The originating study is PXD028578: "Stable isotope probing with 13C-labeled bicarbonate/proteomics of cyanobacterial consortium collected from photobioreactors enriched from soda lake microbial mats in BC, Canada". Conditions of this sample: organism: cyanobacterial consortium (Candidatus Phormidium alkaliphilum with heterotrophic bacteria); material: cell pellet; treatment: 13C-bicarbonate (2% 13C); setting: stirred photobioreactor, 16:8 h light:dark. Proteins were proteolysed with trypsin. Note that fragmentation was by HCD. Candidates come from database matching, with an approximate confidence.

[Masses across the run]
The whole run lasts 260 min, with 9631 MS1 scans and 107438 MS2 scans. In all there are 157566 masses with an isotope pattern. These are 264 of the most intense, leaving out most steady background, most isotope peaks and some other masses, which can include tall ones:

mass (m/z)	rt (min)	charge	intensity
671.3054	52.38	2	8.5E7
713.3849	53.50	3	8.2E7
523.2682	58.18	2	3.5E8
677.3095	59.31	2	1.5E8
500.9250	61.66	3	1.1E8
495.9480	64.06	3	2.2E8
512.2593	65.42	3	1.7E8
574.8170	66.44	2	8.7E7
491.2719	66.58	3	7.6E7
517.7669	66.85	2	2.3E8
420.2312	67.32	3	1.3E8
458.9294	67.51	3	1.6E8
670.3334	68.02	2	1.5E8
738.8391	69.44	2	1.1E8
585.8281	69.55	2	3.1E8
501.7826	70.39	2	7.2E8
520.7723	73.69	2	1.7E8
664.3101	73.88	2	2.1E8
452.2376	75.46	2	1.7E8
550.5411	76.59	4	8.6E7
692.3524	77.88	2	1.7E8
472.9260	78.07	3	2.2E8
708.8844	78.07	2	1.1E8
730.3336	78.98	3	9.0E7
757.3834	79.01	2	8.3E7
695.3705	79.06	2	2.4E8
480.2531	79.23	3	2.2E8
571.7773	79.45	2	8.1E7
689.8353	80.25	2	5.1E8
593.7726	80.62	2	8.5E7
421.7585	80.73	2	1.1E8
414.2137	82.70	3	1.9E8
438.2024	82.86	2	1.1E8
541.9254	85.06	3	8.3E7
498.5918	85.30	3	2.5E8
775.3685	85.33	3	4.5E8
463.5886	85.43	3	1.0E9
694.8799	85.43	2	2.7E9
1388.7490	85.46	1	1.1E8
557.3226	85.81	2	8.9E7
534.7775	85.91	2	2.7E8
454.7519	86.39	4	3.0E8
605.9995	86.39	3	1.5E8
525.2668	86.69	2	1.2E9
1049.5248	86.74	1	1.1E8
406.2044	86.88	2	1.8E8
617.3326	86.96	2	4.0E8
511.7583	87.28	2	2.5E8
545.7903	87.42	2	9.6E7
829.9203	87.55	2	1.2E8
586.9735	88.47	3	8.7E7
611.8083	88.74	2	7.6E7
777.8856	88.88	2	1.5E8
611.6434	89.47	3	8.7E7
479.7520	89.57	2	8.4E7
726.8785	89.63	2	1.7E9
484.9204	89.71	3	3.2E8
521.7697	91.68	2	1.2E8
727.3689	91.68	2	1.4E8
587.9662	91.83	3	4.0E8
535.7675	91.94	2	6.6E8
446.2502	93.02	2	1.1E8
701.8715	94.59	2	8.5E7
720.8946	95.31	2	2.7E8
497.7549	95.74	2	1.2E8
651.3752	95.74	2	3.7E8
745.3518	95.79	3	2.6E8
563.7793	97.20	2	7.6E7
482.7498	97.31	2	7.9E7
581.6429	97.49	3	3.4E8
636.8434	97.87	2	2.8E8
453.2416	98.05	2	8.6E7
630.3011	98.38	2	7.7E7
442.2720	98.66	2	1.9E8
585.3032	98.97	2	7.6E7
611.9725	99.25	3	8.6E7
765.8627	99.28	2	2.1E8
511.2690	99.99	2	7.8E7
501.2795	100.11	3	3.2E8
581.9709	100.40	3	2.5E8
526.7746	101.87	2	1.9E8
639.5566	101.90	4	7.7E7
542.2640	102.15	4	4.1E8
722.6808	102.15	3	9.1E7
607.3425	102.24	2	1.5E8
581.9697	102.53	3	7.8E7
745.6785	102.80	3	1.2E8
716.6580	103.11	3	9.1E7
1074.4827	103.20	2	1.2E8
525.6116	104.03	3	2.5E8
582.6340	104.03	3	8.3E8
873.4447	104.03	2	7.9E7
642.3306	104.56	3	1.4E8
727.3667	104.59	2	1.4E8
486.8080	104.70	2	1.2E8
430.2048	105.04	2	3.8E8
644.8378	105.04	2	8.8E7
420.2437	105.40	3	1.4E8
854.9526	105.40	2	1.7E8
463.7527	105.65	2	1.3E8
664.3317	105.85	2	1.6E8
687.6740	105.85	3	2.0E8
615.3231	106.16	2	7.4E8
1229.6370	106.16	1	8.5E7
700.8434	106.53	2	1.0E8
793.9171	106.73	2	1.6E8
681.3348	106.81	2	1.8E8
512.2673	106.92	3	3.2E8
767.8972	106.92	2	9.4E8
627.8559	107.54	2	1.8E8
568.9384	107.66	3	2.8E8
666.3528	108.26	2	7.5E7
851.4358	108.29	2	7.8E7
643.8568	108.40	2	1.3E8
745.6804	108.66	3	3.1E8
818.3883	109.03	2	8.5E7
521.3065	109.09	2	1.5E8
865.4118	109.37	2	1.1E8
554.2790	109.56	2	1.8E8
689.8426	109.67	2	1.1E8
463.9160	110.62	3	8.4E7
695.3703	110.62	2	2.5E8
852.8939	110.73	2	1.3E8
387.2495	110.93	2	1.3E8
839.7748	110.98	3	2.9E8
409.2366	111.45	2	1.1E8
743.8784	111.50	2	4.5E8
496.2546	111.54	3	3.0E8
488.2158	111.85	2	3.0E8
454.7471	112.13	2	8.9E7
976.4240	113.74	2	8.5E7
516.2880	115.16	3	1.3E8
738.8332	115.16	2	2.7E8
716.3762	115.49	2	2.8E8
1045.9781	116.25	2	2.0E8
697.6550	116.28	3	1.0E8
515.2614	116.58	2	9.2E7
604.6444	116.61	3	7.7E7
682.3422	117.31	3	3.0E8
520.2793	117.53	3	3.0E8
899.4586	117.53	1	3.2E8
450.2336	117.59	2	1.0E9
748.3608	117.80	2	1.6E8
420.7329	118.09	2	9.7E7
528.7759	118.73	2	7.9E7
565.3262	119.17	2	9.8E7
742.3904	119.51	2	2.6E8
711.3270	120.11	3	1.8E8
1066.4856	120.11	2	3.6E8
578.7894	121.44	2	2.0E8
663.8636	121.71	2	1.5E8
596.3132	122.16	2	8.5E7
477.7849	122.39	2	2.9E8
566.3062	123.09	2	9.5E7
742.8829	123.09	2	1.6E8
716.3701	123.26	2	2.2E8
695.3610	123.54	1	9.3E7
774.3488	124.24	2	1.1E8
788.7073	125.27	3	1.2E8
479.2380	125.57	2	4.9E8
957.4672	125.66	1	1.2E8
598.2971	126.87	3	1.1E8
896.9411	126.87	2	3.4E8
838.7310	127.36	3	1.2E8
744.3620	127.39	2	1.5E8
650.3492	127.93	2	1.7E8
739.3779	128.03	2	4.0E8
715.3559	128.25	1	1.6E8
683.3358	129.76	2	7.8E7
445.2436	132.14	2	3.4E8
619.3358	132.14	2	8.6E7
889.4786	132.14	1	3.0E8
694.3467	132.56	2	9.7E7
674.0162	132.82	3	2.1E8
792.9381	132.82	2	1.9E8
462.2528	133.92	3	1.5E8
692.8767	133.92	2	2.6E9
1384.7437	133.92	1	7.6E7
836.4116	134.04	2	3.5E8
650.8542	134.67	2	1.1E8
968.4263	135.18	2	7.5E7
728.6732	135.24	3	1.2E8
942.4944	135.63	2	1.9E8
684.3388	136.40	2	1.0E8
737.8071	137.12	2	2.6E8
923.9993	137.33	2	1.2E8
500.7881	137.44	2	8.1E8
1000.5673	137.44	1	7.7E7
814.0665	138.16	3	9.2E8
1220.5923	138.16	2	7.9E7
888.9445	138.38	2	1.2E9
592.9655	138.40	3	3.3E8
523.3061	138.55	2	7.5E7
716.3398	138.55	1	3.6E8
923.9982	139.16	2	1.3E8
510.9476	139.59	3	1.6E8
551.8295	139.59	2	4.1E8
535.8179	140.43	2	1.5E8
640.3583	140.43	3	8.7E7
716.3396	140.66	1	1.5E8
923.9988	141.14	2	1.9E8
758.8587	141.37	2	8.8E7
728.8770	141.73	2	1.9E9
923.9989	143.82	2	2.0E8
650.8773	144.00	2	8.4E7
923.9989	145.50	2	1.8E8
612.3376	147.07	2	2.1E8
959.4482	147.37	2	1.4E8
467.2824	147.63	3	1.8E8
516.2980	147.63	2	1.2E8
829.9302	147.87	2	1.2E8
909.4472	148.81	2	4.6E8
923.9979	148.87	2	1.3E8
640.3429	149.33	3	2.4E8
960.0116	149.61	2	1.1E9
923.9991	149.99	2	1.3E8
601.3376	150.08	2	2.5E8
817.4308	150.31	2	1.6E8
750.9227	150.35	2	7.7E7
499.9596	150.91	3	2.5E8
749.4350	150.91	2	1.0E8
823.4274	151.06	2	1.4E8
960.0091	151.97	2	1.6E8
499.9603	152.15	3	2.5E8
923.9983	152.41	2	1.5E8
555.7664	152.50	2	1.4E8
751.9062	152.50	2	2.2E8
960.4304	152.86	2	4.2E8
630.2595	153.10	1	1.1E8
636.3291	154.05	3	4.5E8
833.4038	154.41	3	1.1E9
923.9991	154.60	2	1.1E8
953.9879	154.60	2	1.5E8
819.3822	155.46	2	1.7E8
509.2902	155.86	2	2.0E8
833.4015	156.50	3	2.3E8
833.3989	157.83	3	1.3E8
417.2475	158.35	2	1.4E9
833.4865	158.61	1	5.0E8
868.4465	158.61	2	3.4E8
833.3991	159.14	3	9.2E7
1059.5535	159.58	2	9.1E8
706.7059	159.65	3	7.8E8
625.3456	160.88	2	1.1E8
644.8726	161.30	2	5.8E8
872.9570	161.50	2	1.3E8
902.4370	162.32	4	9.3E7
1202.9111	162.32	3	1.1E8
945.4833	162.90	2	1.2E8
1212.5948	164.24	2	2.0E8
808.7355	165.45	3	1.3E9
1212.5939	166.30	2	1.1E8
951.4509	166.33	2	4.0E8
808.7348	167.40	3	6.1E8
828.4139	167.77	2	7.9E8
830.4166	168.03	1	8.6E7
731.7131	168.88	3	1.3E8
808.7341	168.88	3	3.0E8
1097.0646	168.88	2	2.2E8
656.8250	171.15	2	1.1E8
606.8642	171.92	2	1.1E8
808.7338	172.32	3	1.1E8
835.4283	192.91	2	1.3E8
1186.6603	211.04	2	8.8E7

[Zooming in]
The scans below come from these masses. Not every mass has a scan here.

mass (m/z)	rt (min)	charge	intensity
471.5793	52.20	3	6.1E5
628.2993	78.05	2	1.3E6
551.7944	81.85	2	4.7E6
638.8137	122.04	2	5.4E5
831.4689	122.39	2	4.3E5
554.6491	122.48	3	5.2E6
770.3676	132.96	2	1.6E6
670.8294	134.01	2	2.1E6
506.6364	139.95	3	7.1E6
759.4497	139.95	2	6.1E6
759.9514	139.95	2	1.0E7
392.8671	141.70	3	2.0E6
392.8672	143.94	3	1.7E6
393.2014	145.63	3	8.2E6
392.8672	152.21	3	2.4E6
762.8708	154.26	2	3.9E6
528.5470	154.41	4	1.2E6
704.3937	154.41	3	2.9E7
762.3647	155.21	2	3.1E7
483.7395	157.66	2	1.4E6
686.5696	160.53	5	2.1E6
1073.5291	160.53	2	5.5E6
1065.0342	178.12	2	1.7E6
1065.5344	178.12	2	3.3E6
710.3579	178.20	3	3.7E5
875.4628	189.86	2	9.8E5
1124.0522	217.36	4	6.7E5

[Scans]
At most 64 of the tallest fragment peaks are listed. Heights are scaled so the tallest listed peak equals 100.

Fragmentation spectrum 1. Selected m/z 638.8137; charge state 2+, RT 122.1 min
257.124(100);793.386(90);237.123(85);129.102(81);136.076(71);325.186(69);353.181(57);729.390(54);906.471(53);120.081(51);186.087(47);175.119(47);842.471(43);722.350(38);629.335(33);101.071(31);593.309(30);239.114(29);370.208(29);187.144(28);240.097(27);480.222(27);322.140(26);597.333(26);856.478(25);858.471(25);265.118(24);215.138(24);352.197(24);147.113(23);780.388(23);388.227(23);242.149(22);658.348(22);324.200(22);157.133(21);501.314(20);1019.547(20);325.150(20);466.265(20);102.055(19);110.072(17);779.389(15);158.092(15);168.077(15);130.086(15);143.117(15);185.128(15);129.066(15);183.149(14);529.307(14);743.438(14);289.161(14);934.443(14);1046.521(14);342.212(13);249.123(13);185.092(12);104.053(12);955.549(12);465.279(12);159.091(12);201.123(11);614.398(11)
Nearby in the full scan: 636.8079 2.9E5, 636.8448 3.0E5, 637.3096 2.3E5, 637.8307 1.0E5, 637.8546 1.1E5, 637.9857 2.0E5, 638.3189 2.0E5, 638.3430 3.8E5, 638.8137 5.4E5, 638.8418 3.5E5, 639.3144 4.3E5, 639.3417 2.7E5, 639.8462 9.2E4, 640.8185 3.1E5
Explained peaks:
ion	m/z
a1	102.055
imm(M)	104.053
y1-NH3	158.092
y1	175.119
y2	289.161
y3	388.227
y4	501.314
y5	614.398
y6	743.438
y7	858.471
y9	1046.521
What it could be:
1) ETGMDELLVNR - 90%

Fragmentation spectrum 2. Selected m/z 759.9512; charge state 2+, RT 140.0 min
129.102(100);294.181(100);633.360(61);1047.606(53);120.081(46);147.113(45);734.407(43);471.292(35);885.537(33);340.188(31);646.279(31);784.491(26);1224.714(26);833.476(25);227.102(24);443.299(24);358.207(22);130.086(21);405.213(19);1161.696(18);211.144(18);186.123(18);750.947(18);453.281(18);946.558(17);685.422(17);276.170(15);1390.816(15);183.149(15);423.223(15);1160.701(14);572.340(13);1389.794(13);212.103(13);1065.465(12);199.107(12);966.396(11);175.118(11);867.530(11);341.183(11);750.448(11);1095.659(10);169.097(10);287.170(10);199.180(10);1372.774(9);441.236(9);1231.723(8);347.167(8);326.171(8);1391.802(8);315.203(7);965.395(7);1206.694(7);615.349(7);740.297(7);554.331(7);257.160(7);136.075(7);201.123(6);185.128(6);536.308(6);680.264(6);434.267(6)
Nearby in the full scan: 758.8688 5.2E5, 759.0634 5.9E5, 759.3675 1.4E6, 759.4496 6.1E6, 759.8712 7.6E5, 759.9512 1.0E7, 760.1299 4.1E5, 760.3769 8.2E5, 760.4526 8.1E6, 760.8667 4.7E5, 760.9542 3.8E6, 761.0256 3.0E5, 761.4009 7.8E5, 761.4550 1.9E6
Explained peaks:
ion	m/z
imm(F)	120.081
y1-H2O	129.102
y1-NH3	130.086
y1	147.113
b2-NH3	169.097
internal PL-CO	183.149
internal AI	185.128
b2	186.123
internal TP	199.107
internal VT	201.123
internal PL	211.144
y2-H2O	276.170
b3	287.170
y2	294.181
internal PLE	340.188
b4-NH3	341.183
b4	358.207
y3-H2O	405.213
y3	423.223
b9-H2O^2+	434.267
internal TPLE	441.236
a5	443.299
b5-H2O	453.281
b5	471.292
y4	536.308
b6-H2O	554.331
b6	572.340
y5-H2O	615.349
y5	633.360
b7	685.422
y6	734.407
precursor-H2O^2+	750.448
precursor-H2O^2+ M+1	750.947
b8	784.491
y7	833.476
b9-H2O	867.530
b9	885.537
y8	946.558
y9	1047.606
y10	1160.701
y10 M+1	1161.696
b12-H2O	1206.694
b12	1224.714
y11	1231.723
y13-NH3	1372.774
y13	1389.794
What it could be:
1) KGTAITLVTPLEFK as its M+1 isotope - 99%

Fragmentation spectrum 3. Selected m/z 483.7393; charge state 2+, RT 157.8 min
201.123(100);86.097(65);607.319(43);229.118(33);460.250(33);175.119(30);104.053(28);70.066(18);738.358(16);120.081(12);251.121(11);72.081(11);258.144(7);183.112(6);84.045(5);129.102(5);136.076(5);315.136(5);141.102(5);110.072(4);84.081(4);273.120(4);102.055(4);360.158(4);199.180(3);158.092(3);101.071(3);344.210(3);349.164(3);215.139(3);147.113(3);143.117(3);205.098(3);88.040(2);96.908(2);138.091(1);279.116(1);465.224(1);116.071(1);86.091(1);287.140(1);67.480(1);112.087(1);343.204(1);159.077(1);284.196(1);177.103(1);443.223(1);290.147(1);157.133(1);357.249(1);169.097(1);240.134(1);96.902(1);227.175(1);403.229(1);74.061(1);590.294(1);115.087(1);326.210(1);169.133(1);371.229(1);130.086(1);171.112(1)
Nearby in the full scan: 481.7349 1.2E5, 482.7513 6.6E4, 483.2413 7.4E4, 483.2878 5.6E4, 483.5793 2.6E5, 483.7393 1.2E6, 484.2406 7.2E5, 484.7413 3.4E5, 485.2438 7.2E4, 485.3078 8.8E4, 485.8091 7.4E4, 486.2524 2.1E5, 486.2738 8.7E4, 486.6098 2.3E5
Explained peaks:
ion	m/z
imm(L/I)	86.097
a1	88.040
imm(M)	104.053
imm(R-NH3)	112.087
imm(F)	120.081
internal GL-CO	143.117
y1-NH3	158.092
internal GL	171.112
y1	175.119
internal FG-CO	177.103
a2	201.123
internal FG	205.098
b2	229.118
internal MF-CO	251.121
y2-NH3	273.120
internal MF	279.116
y2	290.147
b3	360.158
y3	403.229
y4-NH3	443.223
y4	460.250
y5-NH3	590.294
y5	607.319
y6	738.358
What it could be:
1) DLMFGLDR - 99%

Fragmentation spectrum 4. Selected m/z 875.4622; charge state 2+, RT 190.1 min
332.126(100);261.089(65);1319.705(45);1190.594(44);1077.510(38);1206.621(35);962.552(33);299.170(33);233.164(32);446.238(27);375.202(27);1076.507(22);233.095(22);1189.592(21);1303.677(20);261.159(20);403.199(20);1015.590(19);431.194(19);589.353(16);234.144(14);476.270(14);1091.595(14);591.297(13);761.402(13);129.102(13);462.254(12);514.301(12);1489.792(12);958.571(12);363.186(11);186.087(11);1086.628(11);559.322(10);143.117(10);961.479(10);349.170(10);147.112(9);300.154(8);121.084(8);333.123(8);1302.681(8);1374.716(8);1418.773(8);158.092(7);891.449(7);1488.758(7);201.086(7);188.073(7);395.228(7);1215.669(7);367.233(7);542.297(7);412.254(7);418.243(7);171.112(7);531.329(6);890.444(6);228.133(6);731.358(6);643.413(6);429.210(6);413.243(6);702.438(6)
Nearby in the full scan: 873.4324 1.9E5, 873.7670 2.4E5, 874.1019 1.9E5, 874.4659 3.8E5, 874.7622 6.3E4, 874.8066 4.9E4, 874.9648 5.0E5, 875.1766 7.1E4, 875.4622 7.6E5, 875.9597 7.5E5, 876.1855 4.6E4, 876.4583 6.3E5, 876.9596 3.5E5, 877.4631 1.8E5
Explained peaks:
ion	m/z
y1-H2O	129.102
y1	147.112
a2	233.164
y2	234.144
b2	261.159
internal LNA	299.170
internal IDA	300.154
y3	349.170
b3	375.202
internal LNAL	412.254
a4	418.243
b4-NH3	429.210
b4	446.238
y4	462.254
a5	531.329
b5-NH3	542.297
b5	559.322
y5	591.297
y7	761.402
y8	890.444
y8 M+1	891.449
y9	961.479
y10	1076.507
y10 M+1	1077.510
y11	1189.592
y11 M+1	1190.594
y12	1302.681
y12 M+1	1303.677
What it could be:
1) FLNALIDAEGIELDSK as its M+2 isotope - 99%

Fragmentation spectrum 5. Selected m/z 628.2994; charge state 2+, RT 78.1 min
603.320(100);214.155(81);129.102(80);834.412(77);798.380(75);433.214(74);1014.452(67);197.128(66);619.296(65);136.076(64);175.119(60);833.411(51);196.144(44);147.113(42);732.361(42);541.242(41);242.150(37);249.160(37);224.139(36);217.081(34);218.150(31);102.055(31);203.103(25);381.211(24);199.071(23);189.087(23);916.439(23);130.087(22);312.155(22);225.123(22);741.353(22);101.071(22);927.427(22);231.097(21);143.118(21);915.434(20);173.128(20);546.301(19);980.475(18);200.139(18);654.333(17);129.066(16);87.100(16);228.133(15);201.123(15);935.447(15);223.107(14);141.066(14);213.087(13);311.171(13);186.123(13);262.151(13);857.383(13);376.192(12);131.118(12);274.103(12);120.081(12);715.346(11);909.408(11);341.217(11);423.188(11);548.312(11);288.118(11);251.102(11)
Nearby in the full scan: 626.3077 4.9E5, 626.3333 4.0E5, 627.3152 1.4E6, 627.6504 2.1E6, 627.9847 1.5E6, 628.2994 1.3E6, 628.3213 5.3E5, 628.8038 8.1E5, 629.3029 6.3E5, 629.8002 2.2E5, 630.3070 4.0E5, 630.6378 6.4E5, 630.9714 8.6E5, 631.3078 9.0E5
Explained peaks:
ion	m/z
a1	101.071
imm(E)	102.055
y1-H2O	129.102
y1-NH3	130.087
imm(Y)	136.076
y1	147.113
y2-H2O	200.139
y2-NH3	201.123
a2	214.155
y2	218.150
b2-H2O	224.139
b2-NH3	225.123
b2	242.150
internal SEG	274.103
b3-H2O	311.171
b3-NH3	312.155
y3	381.211
y4	541.242
precursor-H2O^2+	619.296
y5	654.333
y6	741.353
y7	798.380
b8-H2O	857.383
y8-H2O	909.408
y8	927.427
y9	1014.452
What it could be:
1) QLSEGSLC(cam)YAK - 90%
Probable second peptide in the scan: TGKIDTSGSSITEGIGNSR [z=3] - y1 175.119, y2 262.151, y3 376.192, y4 433.214, y5 546.301, y6 603.320, y7 732.361, y8 833.411

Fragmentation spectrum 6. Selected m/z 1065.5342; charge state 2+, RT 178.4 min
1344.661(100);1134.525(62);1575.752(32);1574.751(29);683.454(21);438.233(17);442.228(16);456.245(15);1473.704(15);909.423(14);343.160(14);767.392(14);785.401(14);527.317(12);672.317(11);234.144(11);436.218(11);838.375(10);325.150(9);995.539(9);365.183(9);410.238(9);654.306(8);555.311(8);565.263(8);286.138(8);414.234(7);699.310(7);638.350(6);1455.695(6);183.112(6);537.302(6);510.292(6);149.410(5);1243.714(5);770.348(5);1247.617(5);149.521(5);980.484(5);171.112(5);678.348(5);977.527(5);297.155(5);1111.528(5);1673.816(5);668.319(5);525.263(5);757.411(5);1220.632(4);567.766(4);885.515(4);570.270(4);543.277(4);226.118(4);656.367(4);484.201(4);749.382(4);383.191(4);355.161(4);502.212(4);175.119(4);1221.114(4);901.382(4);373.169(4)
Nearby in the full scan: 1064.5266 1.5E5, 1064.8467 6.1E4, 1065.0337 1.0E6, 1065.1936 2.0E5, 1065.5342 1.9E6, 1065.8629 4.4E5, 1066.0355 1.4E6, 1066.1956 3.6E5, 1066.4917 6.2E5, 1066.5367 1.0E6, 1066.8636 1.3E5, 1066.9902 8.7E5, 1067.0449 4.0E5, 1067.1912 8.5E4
Explained peaks:
ion	m/z
b2	171.112
internal PQ	226.118
y2	234.144
internal IGD	286.138
internal PQA	297.155
internal GIGD	343.160
y3	365.183
internal GDVT	373.169
internal LPQA	410.238
y4	436.218
b5-H2O	438.233
b5	456.245
a6	527.317
b6-H2O	537.302
b6	555.311
y5	565.263
y10^2+	567.766
internal PQAC(cam)L	570.270
b7-H2O	638.350
y6	678.348
internal PQAC(cam)LE	699.310
a8	757.411
b8-H2O	767.392
b8	785.401
y7	838.375
b10-H2O	977.527
b10	995.539
y10	1134.525
y11	1247.617
y12	1344.661
y13-H2O	1455.695
y13	1473.704
y14	1574.751
y14 M+1	1575.752
y15	1673.816
What it could be:
1) LGIGDVTEPLPQAC(cam)LEAMSK as its M+1 isotope - 99%

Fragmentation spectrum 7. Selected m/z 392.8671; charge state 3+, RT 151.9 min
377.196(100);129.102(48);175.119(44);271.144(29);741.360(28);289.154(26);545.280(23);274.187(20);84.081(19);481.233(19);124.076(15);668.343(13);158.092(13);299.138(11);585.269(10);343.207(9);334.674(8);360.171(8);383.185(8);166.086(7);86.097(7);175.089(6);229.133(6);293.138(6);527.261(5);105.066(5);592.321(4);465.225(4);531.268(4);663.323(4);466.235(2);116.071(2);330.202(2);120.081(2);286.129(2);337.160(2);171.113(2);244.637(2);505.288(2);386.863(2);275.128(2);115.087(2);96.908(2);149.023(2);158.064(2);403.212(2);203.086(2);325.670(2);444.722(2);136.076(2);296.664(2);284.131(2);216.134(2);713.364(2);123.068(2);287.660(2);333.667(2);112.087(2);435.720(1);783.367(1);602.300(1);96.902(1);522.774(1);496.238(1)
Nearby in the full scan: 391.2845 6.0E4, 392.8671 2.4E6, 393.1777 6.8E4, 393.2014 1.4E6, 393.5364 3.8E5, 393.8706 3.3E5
Explained peaks: no assignments
What it could be: no reliable match

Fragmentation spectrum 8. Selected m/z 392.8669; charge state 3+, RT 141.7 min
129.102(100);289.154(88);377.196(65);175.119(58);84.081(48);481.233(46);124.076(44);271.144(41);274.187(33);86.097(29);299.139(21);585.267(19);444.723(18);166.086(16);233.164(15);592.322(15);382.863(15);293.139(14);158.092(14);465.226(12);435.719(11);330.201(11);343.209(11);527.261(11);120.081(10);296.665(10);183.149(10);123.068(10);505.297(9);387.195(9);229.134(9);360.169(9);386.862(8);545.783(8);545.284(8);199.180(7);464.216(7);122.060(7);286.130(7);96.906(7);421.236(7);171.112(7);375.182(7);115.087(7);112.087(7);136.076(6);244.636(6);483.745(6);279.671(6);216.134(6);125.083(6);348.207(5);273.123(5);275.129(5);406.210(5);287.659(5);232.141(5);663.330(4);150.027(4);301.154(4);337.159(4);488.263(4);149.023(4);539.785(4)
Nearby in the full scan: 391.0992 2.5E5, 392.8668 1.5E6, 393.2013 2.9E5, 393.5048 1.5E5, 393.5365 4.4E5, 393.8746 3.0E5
Explained peaks: no assignments
What it could be: none found

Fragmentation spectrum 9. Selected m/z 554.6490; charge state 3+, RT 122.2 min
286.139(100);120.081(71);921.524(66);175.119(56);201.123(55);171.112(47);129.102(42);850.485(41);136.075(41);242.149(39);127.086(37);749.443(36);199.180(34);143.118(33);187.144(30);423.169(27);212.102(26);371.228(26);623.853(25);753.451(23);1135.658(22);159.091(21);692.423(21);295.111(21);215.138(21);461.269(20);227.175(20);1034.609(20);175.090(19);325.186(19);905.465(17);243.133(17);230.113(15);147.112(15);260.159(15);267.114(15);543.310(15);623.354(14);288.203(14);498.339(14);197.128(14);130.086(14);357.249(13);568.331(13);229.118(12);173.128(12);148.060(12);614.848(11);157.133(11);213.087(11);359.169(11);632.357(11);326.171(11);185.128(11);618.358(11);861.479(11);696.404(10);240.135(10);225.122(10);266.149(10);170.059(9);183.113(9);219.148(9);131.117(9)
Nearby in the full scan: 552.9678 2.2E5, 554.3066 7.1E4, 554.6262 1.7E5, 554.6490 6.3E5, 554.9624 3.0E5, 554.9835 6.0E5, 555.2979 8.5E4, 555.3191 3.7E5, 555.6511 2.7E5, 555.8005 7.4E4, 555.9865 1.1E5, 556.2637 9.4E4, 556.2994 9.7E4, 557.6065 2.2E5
Explained peaks:
ion	m/z
a2	143.118
b2	171.112
y1	175.119
internal ATG-H2O	212.102
internal ATG	230.113
b3	286.139
y2	288.203
y9^2+	461.269
y4	498.339
y11^2+	568.331
y12-H2O^2+	623.354
y12-NH3^2+	623.853
y12^2+	632.357
y6	692.423
y7	749.443
y8	850.485
y9	921.524
y10	1034.609
y11	1135.658
What it could be:
1) LGDIQTIATGHGPILR - 99%

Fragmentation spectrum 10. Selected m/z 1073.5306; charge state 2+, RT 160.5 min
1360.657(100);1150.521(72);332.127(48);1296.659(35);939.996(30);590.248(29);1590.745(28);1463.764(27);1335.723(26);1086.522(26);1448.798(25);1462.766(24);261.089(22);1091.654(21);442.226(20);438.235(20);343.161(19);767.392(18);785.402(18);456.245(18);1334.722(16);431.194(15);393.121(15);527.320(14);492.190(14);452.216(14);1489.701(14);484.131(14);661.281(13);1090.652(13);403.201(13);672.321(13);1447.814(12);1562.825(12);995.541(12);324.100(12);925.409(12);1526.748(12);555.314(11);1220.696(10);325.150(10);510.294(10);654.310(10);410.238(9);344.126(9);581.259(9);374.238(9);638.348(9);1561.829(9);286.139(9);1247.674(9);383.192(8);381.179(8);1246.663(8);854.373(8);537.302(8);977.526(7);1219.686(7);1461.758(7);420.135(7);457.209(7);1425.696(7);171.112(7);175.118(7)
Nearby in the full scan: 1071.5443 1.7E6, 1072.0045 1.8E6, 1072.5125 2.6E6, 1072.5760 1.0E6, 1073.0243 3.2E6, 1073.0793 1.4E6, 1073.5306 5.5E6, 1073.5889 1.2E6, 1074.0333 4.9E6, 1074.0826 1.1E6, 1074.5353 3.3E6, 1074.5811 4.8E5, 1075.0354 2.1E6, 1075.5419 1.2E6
Explained peaks:
ion	m/z
b2	171.112
internal IGD	286.139
internal GIGD	343.161
y3	381.179
internal LPQA	410.238
b5-H2O	438.235
y4	452.216
b5	456.245
a6	527.320
b6-H2O	537.302
b6	555.314
y5	581.259
b7-H2O	638.348
y12-NH3^2+	672.321
b8-H2O	767.392
b8	785.402
y7	854.373
y8	925.409
b10-H2O	977.526
b10	995.541
y10-CH4SO	1086.522
y10	1150.521
y12-CH4SO	1296.659
y12	1360.657
y13-CH4SO	1425.696
y13	1489.701
y14-CH4SO	1526.748
y14	1590.745
What it could be:
1) LGIGDVTEPLPQAC(cam)LEAM(ox)SK as its M+1 isotope - 99%

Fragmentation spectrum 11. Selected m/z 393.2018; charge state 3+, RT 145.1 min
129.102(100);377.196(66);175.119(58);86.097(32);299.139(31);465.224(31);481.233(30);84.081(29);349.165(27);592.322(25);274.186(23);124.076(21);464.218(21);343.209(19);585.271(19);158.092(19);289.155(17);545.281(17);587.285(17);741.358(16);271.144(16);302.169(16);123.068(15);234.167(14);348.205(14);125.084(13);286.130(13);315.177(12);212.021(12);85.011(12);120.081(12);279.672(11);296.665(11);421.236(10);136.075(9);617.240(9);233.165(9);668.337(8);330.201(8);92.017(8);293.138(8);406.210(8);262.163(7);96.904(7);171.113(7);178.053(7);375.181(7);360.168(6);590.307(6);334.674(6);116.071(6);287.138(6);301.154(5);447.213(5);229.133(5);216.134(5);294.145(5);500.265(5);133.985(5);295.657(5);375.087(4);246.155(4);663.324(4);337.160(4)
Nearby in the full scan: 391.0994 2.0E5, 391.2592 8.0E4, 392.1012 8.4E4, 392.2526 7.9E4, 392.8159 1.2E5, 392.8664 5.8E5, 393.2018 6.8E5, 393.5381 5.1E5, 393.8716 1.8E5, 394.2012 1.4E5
Explained peaks: no assignments
What it could be: no peptide assigned

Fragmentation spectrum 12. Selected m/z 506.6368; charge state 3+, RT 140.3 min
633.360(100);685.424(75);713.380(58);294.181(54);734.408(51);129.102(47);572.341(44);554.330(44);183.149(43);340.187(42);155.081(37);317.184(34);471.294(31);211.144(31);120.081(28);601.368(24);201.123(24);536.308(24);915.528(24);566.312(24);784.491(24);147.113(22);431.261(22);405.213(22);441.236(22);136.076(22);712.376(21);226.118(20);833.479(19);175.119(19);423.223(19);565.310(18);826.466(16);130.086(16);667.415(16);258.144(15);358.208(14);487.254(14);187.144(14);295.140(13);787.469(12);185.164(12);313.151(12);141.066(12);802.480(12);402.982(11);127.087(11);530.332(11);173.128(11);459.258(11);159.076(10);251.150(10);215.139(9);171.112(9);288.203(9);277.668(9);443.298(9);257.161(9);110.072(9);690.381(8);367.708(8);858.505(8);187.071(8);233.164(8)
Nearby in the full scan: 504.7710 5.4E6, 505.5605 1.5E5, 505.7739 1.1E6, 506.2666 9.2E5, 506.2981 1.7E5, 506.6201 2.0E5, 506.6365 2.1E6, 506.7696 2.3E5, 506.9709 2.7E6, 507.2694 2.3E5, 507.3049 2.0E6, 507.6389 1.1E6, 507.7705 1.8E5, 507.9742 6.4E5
Explained peaks:
ion	m/z
imm(F)	120.081
y1-H2O	129.102
y1-NH3	130.086
internal GT-H2O	141.066
y1	147.113
internal GT	159.076
internal VT-CO	173.128
internal PL-CO	183.149
internal IT-CO	187.144
internal VT	201.123
internal PL	211.144
internal IT	215.139
b6-H2O^2+	277.668
y2	294.181
y5^2+	317.184
internal PLE	340.187
b4	358.208
y6^2+	367.708
y3-H2O	405.213
y3	423.223
internal TPLE	441.236
a5	443.298
b5	471.294
internal PLEF	487.254
y4	536.308
b6-H2O	554.330
b6	572.341
y5	633.360
b7-H2O	667.415
b7	685.424
y6	734.408
b8	784.491
y7	833.479
What it could be:
1) KGTAITLVTPLEFK - 99%

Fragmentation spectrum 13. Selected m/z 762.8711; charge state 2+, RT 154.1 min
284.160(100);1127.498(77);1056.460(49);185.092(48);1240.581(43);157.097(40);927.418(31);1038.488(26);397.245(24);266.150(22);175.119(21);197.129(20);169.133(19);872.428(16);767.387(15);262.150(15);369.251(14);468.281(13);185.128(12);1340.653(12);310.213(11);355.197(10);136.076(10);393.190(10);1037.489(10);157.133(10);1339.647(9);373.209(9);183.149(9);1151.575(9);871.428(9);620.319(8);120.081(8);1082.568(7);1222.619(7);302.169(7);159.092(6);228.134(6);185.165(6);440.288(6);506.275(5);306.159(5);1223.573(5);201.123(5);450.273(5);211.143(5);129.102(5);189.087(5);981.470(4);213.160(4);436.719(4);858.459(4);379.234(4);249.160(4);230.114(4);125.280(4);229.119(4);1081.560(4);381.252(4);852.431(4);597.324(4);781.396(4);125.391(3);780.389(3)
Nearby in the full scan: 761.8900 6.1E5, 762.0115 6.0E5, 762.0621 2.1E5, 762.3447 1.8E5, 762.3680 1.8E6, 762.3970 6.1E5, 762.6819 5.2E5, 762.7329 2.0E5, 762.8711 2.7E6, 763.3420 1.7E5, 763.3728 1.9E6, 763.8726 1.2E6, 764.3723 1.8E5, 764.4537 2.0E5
Explained peaks:
ion	m/z
imm(F)	120.081
a2	157.097
internal LA-CO	157.133
internal PV-CO	169.133
y1	175.119
b2	185.092
internal LA	185.128
internal VL-CO	185.165
internal PV	197.129
internal VL	213.160
internal NL	228.134
y2	262.150
b3-H2O	266.150
b3	284.160
internal PVL	310.213
a4	369.251
b4-H2O	379.234
internal PVLA	381.252
y3	393.190
b4	397.245
a5	440.288
b5-H2O	450.273
b5	468.281
y4	506.275
b6	597.324
y5	620.319
y6	767.387
y7	927.418
y8	1056.460
y9	1127.498
y10	1240.581
y11	1339.647
y11 M+1	1340.653
What it could be:
1) SPVLAEC(cam)FNLMSR as its M+1 isotope - 99%

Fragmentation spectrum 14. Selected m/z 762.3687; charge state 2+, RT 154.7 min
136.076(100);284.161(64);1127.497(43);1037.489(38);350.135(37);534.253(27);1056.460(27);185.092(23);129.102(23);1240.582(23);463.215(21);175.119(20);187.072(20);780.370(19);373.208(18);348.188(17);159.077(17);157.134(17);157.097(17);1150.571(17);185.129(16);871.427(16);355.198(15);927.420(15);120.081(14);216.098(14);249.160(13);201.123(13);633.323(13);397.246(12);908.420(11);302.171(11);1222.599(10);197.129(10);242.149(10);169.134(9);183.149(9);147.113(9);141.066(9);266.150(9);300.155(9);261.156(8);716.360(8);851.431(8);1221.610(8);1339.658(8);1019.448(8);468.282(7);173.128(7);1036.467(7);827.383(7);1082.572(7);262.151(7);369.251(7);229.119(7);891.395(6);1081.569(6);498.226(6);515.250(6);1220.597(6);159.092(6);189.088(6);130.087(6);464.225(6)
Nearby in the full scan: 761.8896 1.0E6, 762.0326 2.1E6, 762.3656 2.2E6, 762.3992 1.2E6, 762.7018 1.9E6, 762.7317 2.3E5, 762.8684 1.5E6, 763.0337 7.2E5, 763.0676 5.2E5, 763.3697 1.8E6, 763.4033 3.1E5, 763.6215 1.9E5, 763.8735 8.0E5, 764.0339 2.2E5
Explained peaks:
ion	m/z
imm(F)	120.081
a2	157.097
y1	175.119
b2	185.092
y2	262.151
b3-H2O	266.150
b3	284.161
a4	369.251
b4	397.246
b5	468.282
y7	927.420
y8	1056.460
y9	1127.497
y10	1240.582
y11	1339.658
What it could be:
1) SPVLAEC(cam)FNLMSR - 99%

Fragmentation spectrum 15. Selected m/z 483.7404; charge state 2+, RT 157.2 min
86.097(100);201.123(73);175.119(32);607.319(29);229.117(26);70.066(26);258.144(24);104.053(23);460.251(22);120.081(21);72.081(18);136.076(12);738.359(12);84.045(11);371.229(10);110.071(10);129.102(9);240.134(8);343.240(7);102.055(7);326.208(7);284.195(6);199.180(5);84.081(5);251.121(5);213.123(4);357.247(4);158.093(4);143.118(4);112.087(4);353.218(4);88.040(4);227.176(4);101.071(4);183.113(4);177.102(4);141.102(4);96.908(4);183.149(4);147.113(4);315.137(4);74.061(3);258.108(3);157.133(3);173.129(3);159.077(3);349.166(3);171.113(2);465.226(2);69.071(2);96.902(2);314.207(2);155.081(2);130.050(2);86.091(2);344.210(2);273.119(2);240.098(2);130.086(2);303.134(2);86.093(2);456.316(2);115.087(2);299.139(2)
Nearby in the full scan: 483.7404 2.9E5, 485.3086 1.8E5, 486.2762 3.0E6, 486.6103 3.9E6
Same precursor as scan 3. Shared peaks include scan 3's b2, y1, y4, y5 and y6.
Explained peaks:
ion	m/z
imm(L/I)	86.097
a1	88.040
imm(M)	104.053
imm(R-NH3)	112.087
imm(F)	120.081
internal GL-CO	143.118
y1-NH3	158.093
internal GL	171.113
y1	175.119
a2	201.123
b2	229.117
y2-NH3	273.119
y4	460.251
y5	607.319
y6	738.359
What it could be:
1) DLMFGLDR - 95%

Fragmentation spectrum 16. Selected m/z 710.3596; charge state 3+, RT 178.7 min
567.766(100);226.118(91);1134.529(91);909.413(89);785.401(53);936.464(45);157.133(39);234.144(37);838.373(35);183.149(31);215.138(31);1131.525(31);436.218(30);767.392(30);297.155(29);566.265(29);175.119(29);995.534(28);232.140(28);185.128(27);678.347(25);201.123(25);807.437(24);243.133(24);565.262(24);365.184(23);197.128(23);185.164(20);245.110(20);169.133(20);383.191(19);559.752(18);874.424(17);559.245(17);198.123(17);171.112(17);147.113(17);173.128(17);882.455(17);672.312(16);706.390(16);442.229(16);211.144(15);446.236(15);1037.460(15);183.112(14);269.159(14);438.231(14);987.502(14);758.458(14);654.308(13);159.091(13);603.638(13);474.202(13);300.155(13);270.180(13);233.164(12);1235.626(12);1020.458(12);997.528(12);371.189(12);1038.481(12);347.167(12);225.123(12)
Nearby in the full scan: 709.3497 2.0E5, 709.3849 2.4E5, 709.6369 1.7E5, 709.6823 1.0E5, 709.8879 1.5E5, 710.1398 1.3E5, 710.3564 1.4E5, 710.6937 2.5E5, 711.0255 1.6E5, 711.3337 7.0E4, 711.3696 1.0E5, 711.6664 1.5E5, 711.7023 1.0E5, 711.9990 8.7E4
Explained peaks:
ion	m/z
y1	147.113
b2	171.112
internal VT-CO	173.128
internal VT-H2O	183.112
internal PL-CO	183.149
internal PQ-CO	198.123
internal VT	201.123
internal PL	211.144
internal LE-CO	215.138
internal LE-H2O	225.123
internal PQ	226.118
y2	234.144
internal LE	243.133
internal PQA	297.155
y3	365.184
y4	436.218
b5-H2O	438.231
internal AC(cam)LE	474.202
y5	565.262
y10^2+	567.766
y6	678.347
b8-H2O	767.392
b8	785.401
y7	838.373
b9	882.455
y8	909.413
b10	995.534
y10	1134.529
What it could be:
1) LGIGDVTEPLPQAC(cam)LEAMSK - 99%

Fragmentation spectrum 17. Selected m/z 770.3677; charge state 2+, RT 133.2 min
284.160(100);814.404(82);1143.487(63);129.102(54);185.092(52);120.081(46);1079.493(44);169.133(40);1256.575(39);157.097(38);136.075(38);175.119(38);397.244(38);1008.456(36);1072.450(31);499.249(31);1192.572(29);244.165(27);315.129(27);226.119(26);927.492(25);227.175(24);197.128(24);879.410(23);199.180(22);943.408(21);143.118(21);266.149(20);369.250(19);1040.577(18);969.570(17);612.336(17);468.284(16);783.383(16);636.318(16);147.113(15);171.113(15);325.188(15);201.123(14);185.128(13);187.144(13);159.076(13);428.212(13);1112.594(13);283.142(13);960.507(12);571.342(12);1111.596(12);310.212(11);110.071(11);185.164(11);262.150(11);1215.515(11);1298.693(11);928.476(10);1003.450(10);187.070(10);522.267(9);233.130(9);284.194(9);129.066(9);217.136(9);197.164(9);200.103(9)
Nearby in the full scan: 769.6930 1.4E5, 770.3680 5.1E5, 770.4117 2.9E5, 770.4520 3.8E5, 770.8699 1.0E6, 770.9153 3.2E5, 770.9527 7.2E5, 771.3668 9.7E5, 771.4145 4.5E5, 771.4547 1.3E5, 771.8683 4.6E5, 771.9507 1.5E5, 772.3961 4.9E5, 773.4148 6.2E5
Relative to scan 14, the neutral mass is about 16.00 Da heavier. Recurring here: that scan's b2, b3, b4, b5, y1 and y2. Moved by the same mass: that scan's y7 to 943.408, y8 to 1072.450, y9 to 1143.487, y10 to 1256.575.
Explained peaks:
ion	m/z
imm(F)	120.081
a2	157.097
y1	175.119
b2	185.092
y2	262.150
b3-H2O	266.149
b3	284.160
internal VLA	284.194
internal PVL	310.212
a4	369.250
b4	397.244
b5	468.284
y4	522.267
y5	636.318
y6	783.383
y7-CH4SO	879.410
y7	943.408
y8-CH4SO	1008.456
y8	1072.450
y9-CH4SO	1079.493
y9	1143.487
y10-CH4SO	1192.572
y10	1256.575
What it could be:
1) SPVLAEC(cam)FNLM(ox)SR - 99%

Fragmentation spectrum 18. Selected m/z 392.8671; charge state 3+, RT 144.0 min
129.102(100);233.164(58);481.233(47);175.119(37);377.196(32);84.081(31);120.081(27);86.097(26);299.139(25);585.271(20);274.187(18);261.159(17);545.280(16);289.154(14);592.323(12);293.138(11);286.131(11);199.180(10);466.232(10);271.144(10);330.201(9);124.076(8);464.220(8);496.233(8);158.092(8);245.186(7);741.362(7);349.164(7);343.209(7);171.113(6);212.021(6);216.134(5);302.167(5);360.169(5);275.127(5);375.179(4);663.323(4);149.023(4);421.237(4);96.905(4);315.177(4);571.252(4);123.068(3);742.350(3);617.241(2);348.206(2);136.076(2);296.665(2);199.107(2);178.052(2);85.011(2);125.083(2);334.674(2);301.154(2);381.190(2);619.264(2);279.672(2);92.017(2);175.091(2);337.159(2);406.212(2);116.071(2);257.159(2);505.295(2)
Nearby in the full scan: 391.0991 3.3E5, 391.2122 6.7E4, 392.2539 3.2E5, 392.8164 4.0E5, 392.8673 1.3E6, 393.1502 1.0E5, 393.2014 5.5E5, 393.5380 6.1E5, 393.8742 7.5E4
Explained peaks: no assignments
What it could be: not identified

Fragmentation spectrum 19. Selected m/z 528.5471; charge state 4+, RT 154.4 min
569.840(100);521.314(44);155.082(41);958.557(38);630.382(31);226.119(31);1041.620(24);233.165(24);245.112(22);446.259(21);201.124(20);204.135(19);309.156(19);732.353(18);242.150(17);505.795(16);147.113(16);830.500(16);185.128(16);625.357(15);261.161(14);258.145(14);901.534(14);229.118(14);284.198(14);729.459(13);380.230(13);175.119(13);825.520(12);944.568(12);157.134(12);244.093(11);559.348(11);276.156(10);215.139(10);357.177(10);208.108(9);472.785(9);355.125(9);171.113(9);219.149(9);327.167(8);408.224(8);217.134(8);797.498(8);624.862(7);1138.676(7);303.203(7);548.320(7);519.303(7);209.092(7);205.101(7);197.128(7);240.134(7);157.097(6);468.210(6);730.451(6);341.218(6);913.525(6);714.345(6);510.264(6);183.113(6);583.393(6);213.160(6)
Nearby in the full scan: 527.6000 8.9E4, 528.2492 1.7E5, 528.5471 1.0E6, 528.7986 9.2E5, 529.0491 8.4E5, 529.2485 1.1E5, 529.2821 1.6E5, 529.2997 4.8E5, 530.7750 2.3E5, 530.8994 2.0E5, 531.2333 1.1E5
Explained peaks:
ion	m/z
y1	147.113
y2	204.135
a2	233.165
internal GAL	242.150
internal DGA	244.093
b2	261.161
y3	303.203
internal DGAL	357.177
y10^3+	380.230
y8^2+	472.785
y9^2+	521.314
y10^2+	569.840
y11-NH3^2+	625.357
b7-H2O	714.345
b7	732.353
y7	797.498
y8	944.568
y9	1041.620
y10	1138.676
What it could be:
1) LFVEDGALQPPFQRPIVGK - 99%

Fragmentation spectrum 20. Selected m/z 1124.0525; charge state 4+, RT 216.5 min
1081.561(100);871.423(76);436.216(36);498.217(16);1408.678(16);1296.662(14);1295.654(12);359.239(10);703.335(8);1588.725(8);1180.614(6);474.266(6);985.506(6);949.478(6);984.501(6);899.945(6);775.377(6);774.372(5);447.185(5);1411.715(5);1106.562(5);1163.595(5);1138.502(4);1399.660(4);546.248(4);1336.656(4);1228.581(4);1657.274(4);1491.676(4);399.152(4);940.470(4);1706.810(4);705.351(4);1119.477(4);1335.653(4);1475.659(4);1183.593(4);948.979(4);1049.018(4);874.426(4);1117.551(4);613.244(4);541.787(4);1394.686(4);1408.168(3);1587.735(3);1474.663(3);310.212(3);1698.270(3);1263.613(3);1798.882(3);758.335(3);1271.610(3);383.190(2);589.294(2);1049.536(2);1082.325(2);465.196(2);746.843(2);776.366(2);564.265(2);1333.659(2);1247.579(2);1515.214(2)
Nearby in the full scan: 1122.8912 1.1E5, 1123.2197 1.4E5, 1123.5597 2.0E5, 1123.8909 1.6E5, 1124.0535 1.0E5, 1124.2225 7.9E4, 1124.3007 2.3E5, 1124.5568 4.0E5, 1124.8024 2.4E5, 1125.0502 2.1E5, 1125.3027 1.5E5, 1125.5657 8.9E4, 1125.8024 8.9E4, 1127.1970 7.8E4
Explained peaks: no assignments
What it could be: unassigned

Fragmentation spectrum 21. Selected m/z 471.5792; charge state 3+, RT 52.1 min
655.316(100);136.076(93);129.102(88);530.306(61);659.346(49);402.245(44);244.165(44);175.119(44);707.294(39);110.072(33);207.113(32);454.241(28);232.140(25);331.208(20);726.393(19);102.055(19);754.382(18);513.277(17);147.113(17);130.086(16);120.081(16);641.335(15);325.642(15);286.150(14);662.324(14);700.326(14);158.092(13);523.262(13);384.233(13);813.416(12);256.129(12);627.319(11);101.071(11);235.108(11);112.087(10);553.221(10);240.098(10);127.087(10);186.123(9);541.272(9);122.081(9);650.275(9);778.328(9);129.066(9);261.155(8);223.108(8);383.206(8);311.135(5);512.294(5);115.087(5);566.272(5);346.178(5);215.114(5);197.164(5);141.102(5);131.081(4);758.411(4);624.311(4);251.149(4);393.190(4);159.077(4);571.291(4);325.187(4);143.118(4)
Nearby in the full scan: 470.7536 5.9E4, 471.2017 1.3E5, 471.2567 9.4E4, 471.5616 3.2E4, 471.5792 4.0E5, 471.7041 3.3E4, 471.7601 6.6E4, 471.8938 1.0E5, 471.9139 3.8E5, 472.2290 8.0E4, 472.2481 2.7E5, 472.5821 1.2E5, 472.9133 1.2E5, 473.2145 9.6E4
Explained peaks:
ion	m/z
imm(Q)	101.071
imm(E)	102.055
imm(R-NH3)	112.087
internal AS-CO	131.081
y1-NH3	158.092
internal AS	159.077
y1	175.119
y2-NH3	215.114
y2	232.140
internal PAS	256.129
b2	286.150
y3	331.208
b3	383.206
y4-H2O	384.233
y4	402.245
b4	454.241
y5-NH3	513.277
b5-H2O	523.262
y5	530.306
b5	541.272
a6	627.319
y6-H2O	641.335
b6	655.316
y6	659.346
a7	726.393
b7	754.382
y7	758.411
What it could be:
1) REPASNVEQAVGR - 99%

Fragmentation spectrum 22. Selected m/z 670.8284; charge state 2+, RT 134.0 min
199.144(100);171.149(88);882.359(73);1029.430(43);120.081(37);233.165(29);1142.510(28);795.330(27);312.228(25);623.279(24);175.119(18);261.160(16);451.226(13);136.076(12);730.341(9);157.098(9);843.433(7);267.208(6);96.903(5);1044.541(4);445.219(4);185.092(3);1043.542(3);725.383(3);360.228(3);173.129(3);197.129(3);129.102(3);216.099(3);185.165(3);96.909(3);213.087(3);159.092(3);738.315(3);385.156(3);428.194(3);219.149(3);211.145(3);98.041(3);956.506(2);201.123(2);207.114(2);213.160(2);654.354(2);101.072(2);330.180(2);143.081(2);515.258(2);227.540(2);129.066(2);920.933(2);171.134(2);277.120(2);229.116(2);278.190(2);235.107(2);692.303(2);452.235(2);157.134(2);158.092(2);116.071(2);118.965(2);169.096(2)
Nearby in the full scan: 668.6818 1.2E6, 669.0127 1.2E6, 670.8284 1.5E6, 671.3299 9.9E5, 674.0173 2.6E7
Explained peaks:
ion	m/z
imm(F)	120.081
y1-NH3	158.092
a2	171.149
y1	175.119
internal VL-CO	185.165
b2	199.144
internal FS-CO	207.114
internal VL	213.160
internal LF-CO	233.165
internal FS	235.107
internal LF	261.160
internal FE	277.120
b3	312.228
internal VLF	360.228
y3	451.226
y5	623.279
y7	795.330
y8	882.359
y9	1029.430
y10	1142.510
What it could be:
1) VVLFSGDGDFER - 99%

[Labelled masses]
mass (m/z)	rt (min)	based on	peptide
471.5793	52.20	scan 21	REPASNVEQAVGR
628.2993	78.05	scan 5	QLSEGSLC(cam)YAK
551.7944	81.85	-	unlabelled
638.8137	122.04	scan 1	ETGMDELLVNR
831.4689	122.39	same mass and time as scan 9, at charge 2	LGDIQTIATGHGPILR
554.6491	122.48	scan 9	LGDIQTIATGHGPILR
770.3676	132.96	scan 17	SPVLAEC(cam)FNLM(ox)SR
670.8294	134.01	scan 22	VVLFSGDGDFER
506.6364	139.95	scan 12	KGTAITLVTPLEFK
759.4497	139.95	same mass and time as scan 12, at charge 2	KGTAITLVTPLEFK
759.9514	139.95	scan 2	KGTAITLVTPLEFK as its M+1 isotope
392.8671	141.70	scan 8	unlabelled
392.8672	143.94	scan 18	unlabelled
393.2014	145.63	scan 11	unlabelled
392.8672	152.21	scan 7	unlabelled
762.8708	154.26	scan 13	SPVLAEC(cam)FNLMSR as its M+1 isotope
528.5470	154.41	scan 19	LFVEDGALQPPFQRPIVGK
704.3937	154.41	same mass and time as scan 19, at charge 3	LFVEDGALQPPFQRPIVGK
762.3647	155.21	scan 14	SPVLAEC(cam)FNLMSR
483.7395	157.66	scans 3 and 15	DLMFGLDR
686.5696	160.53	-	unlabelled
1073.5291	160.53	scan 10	LGIGDVTEPLPQAC(cam)LEAM(ox)SK as its M+1 isotope
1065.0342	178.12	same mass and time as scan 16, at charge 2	LGIGDVTEPLPQAC(cam)LEAMSK
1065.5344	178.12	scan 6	LGIGDVTEPLPQAC(cam)LEAMSK as its M+1 isotope
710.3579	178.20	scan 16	LGIGDVTEPLPQAC(cam)LEAMSK
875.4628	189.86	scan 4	FLNALIDAEGIELDSK as its M+2 isotope
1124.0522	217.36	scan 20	unlabelled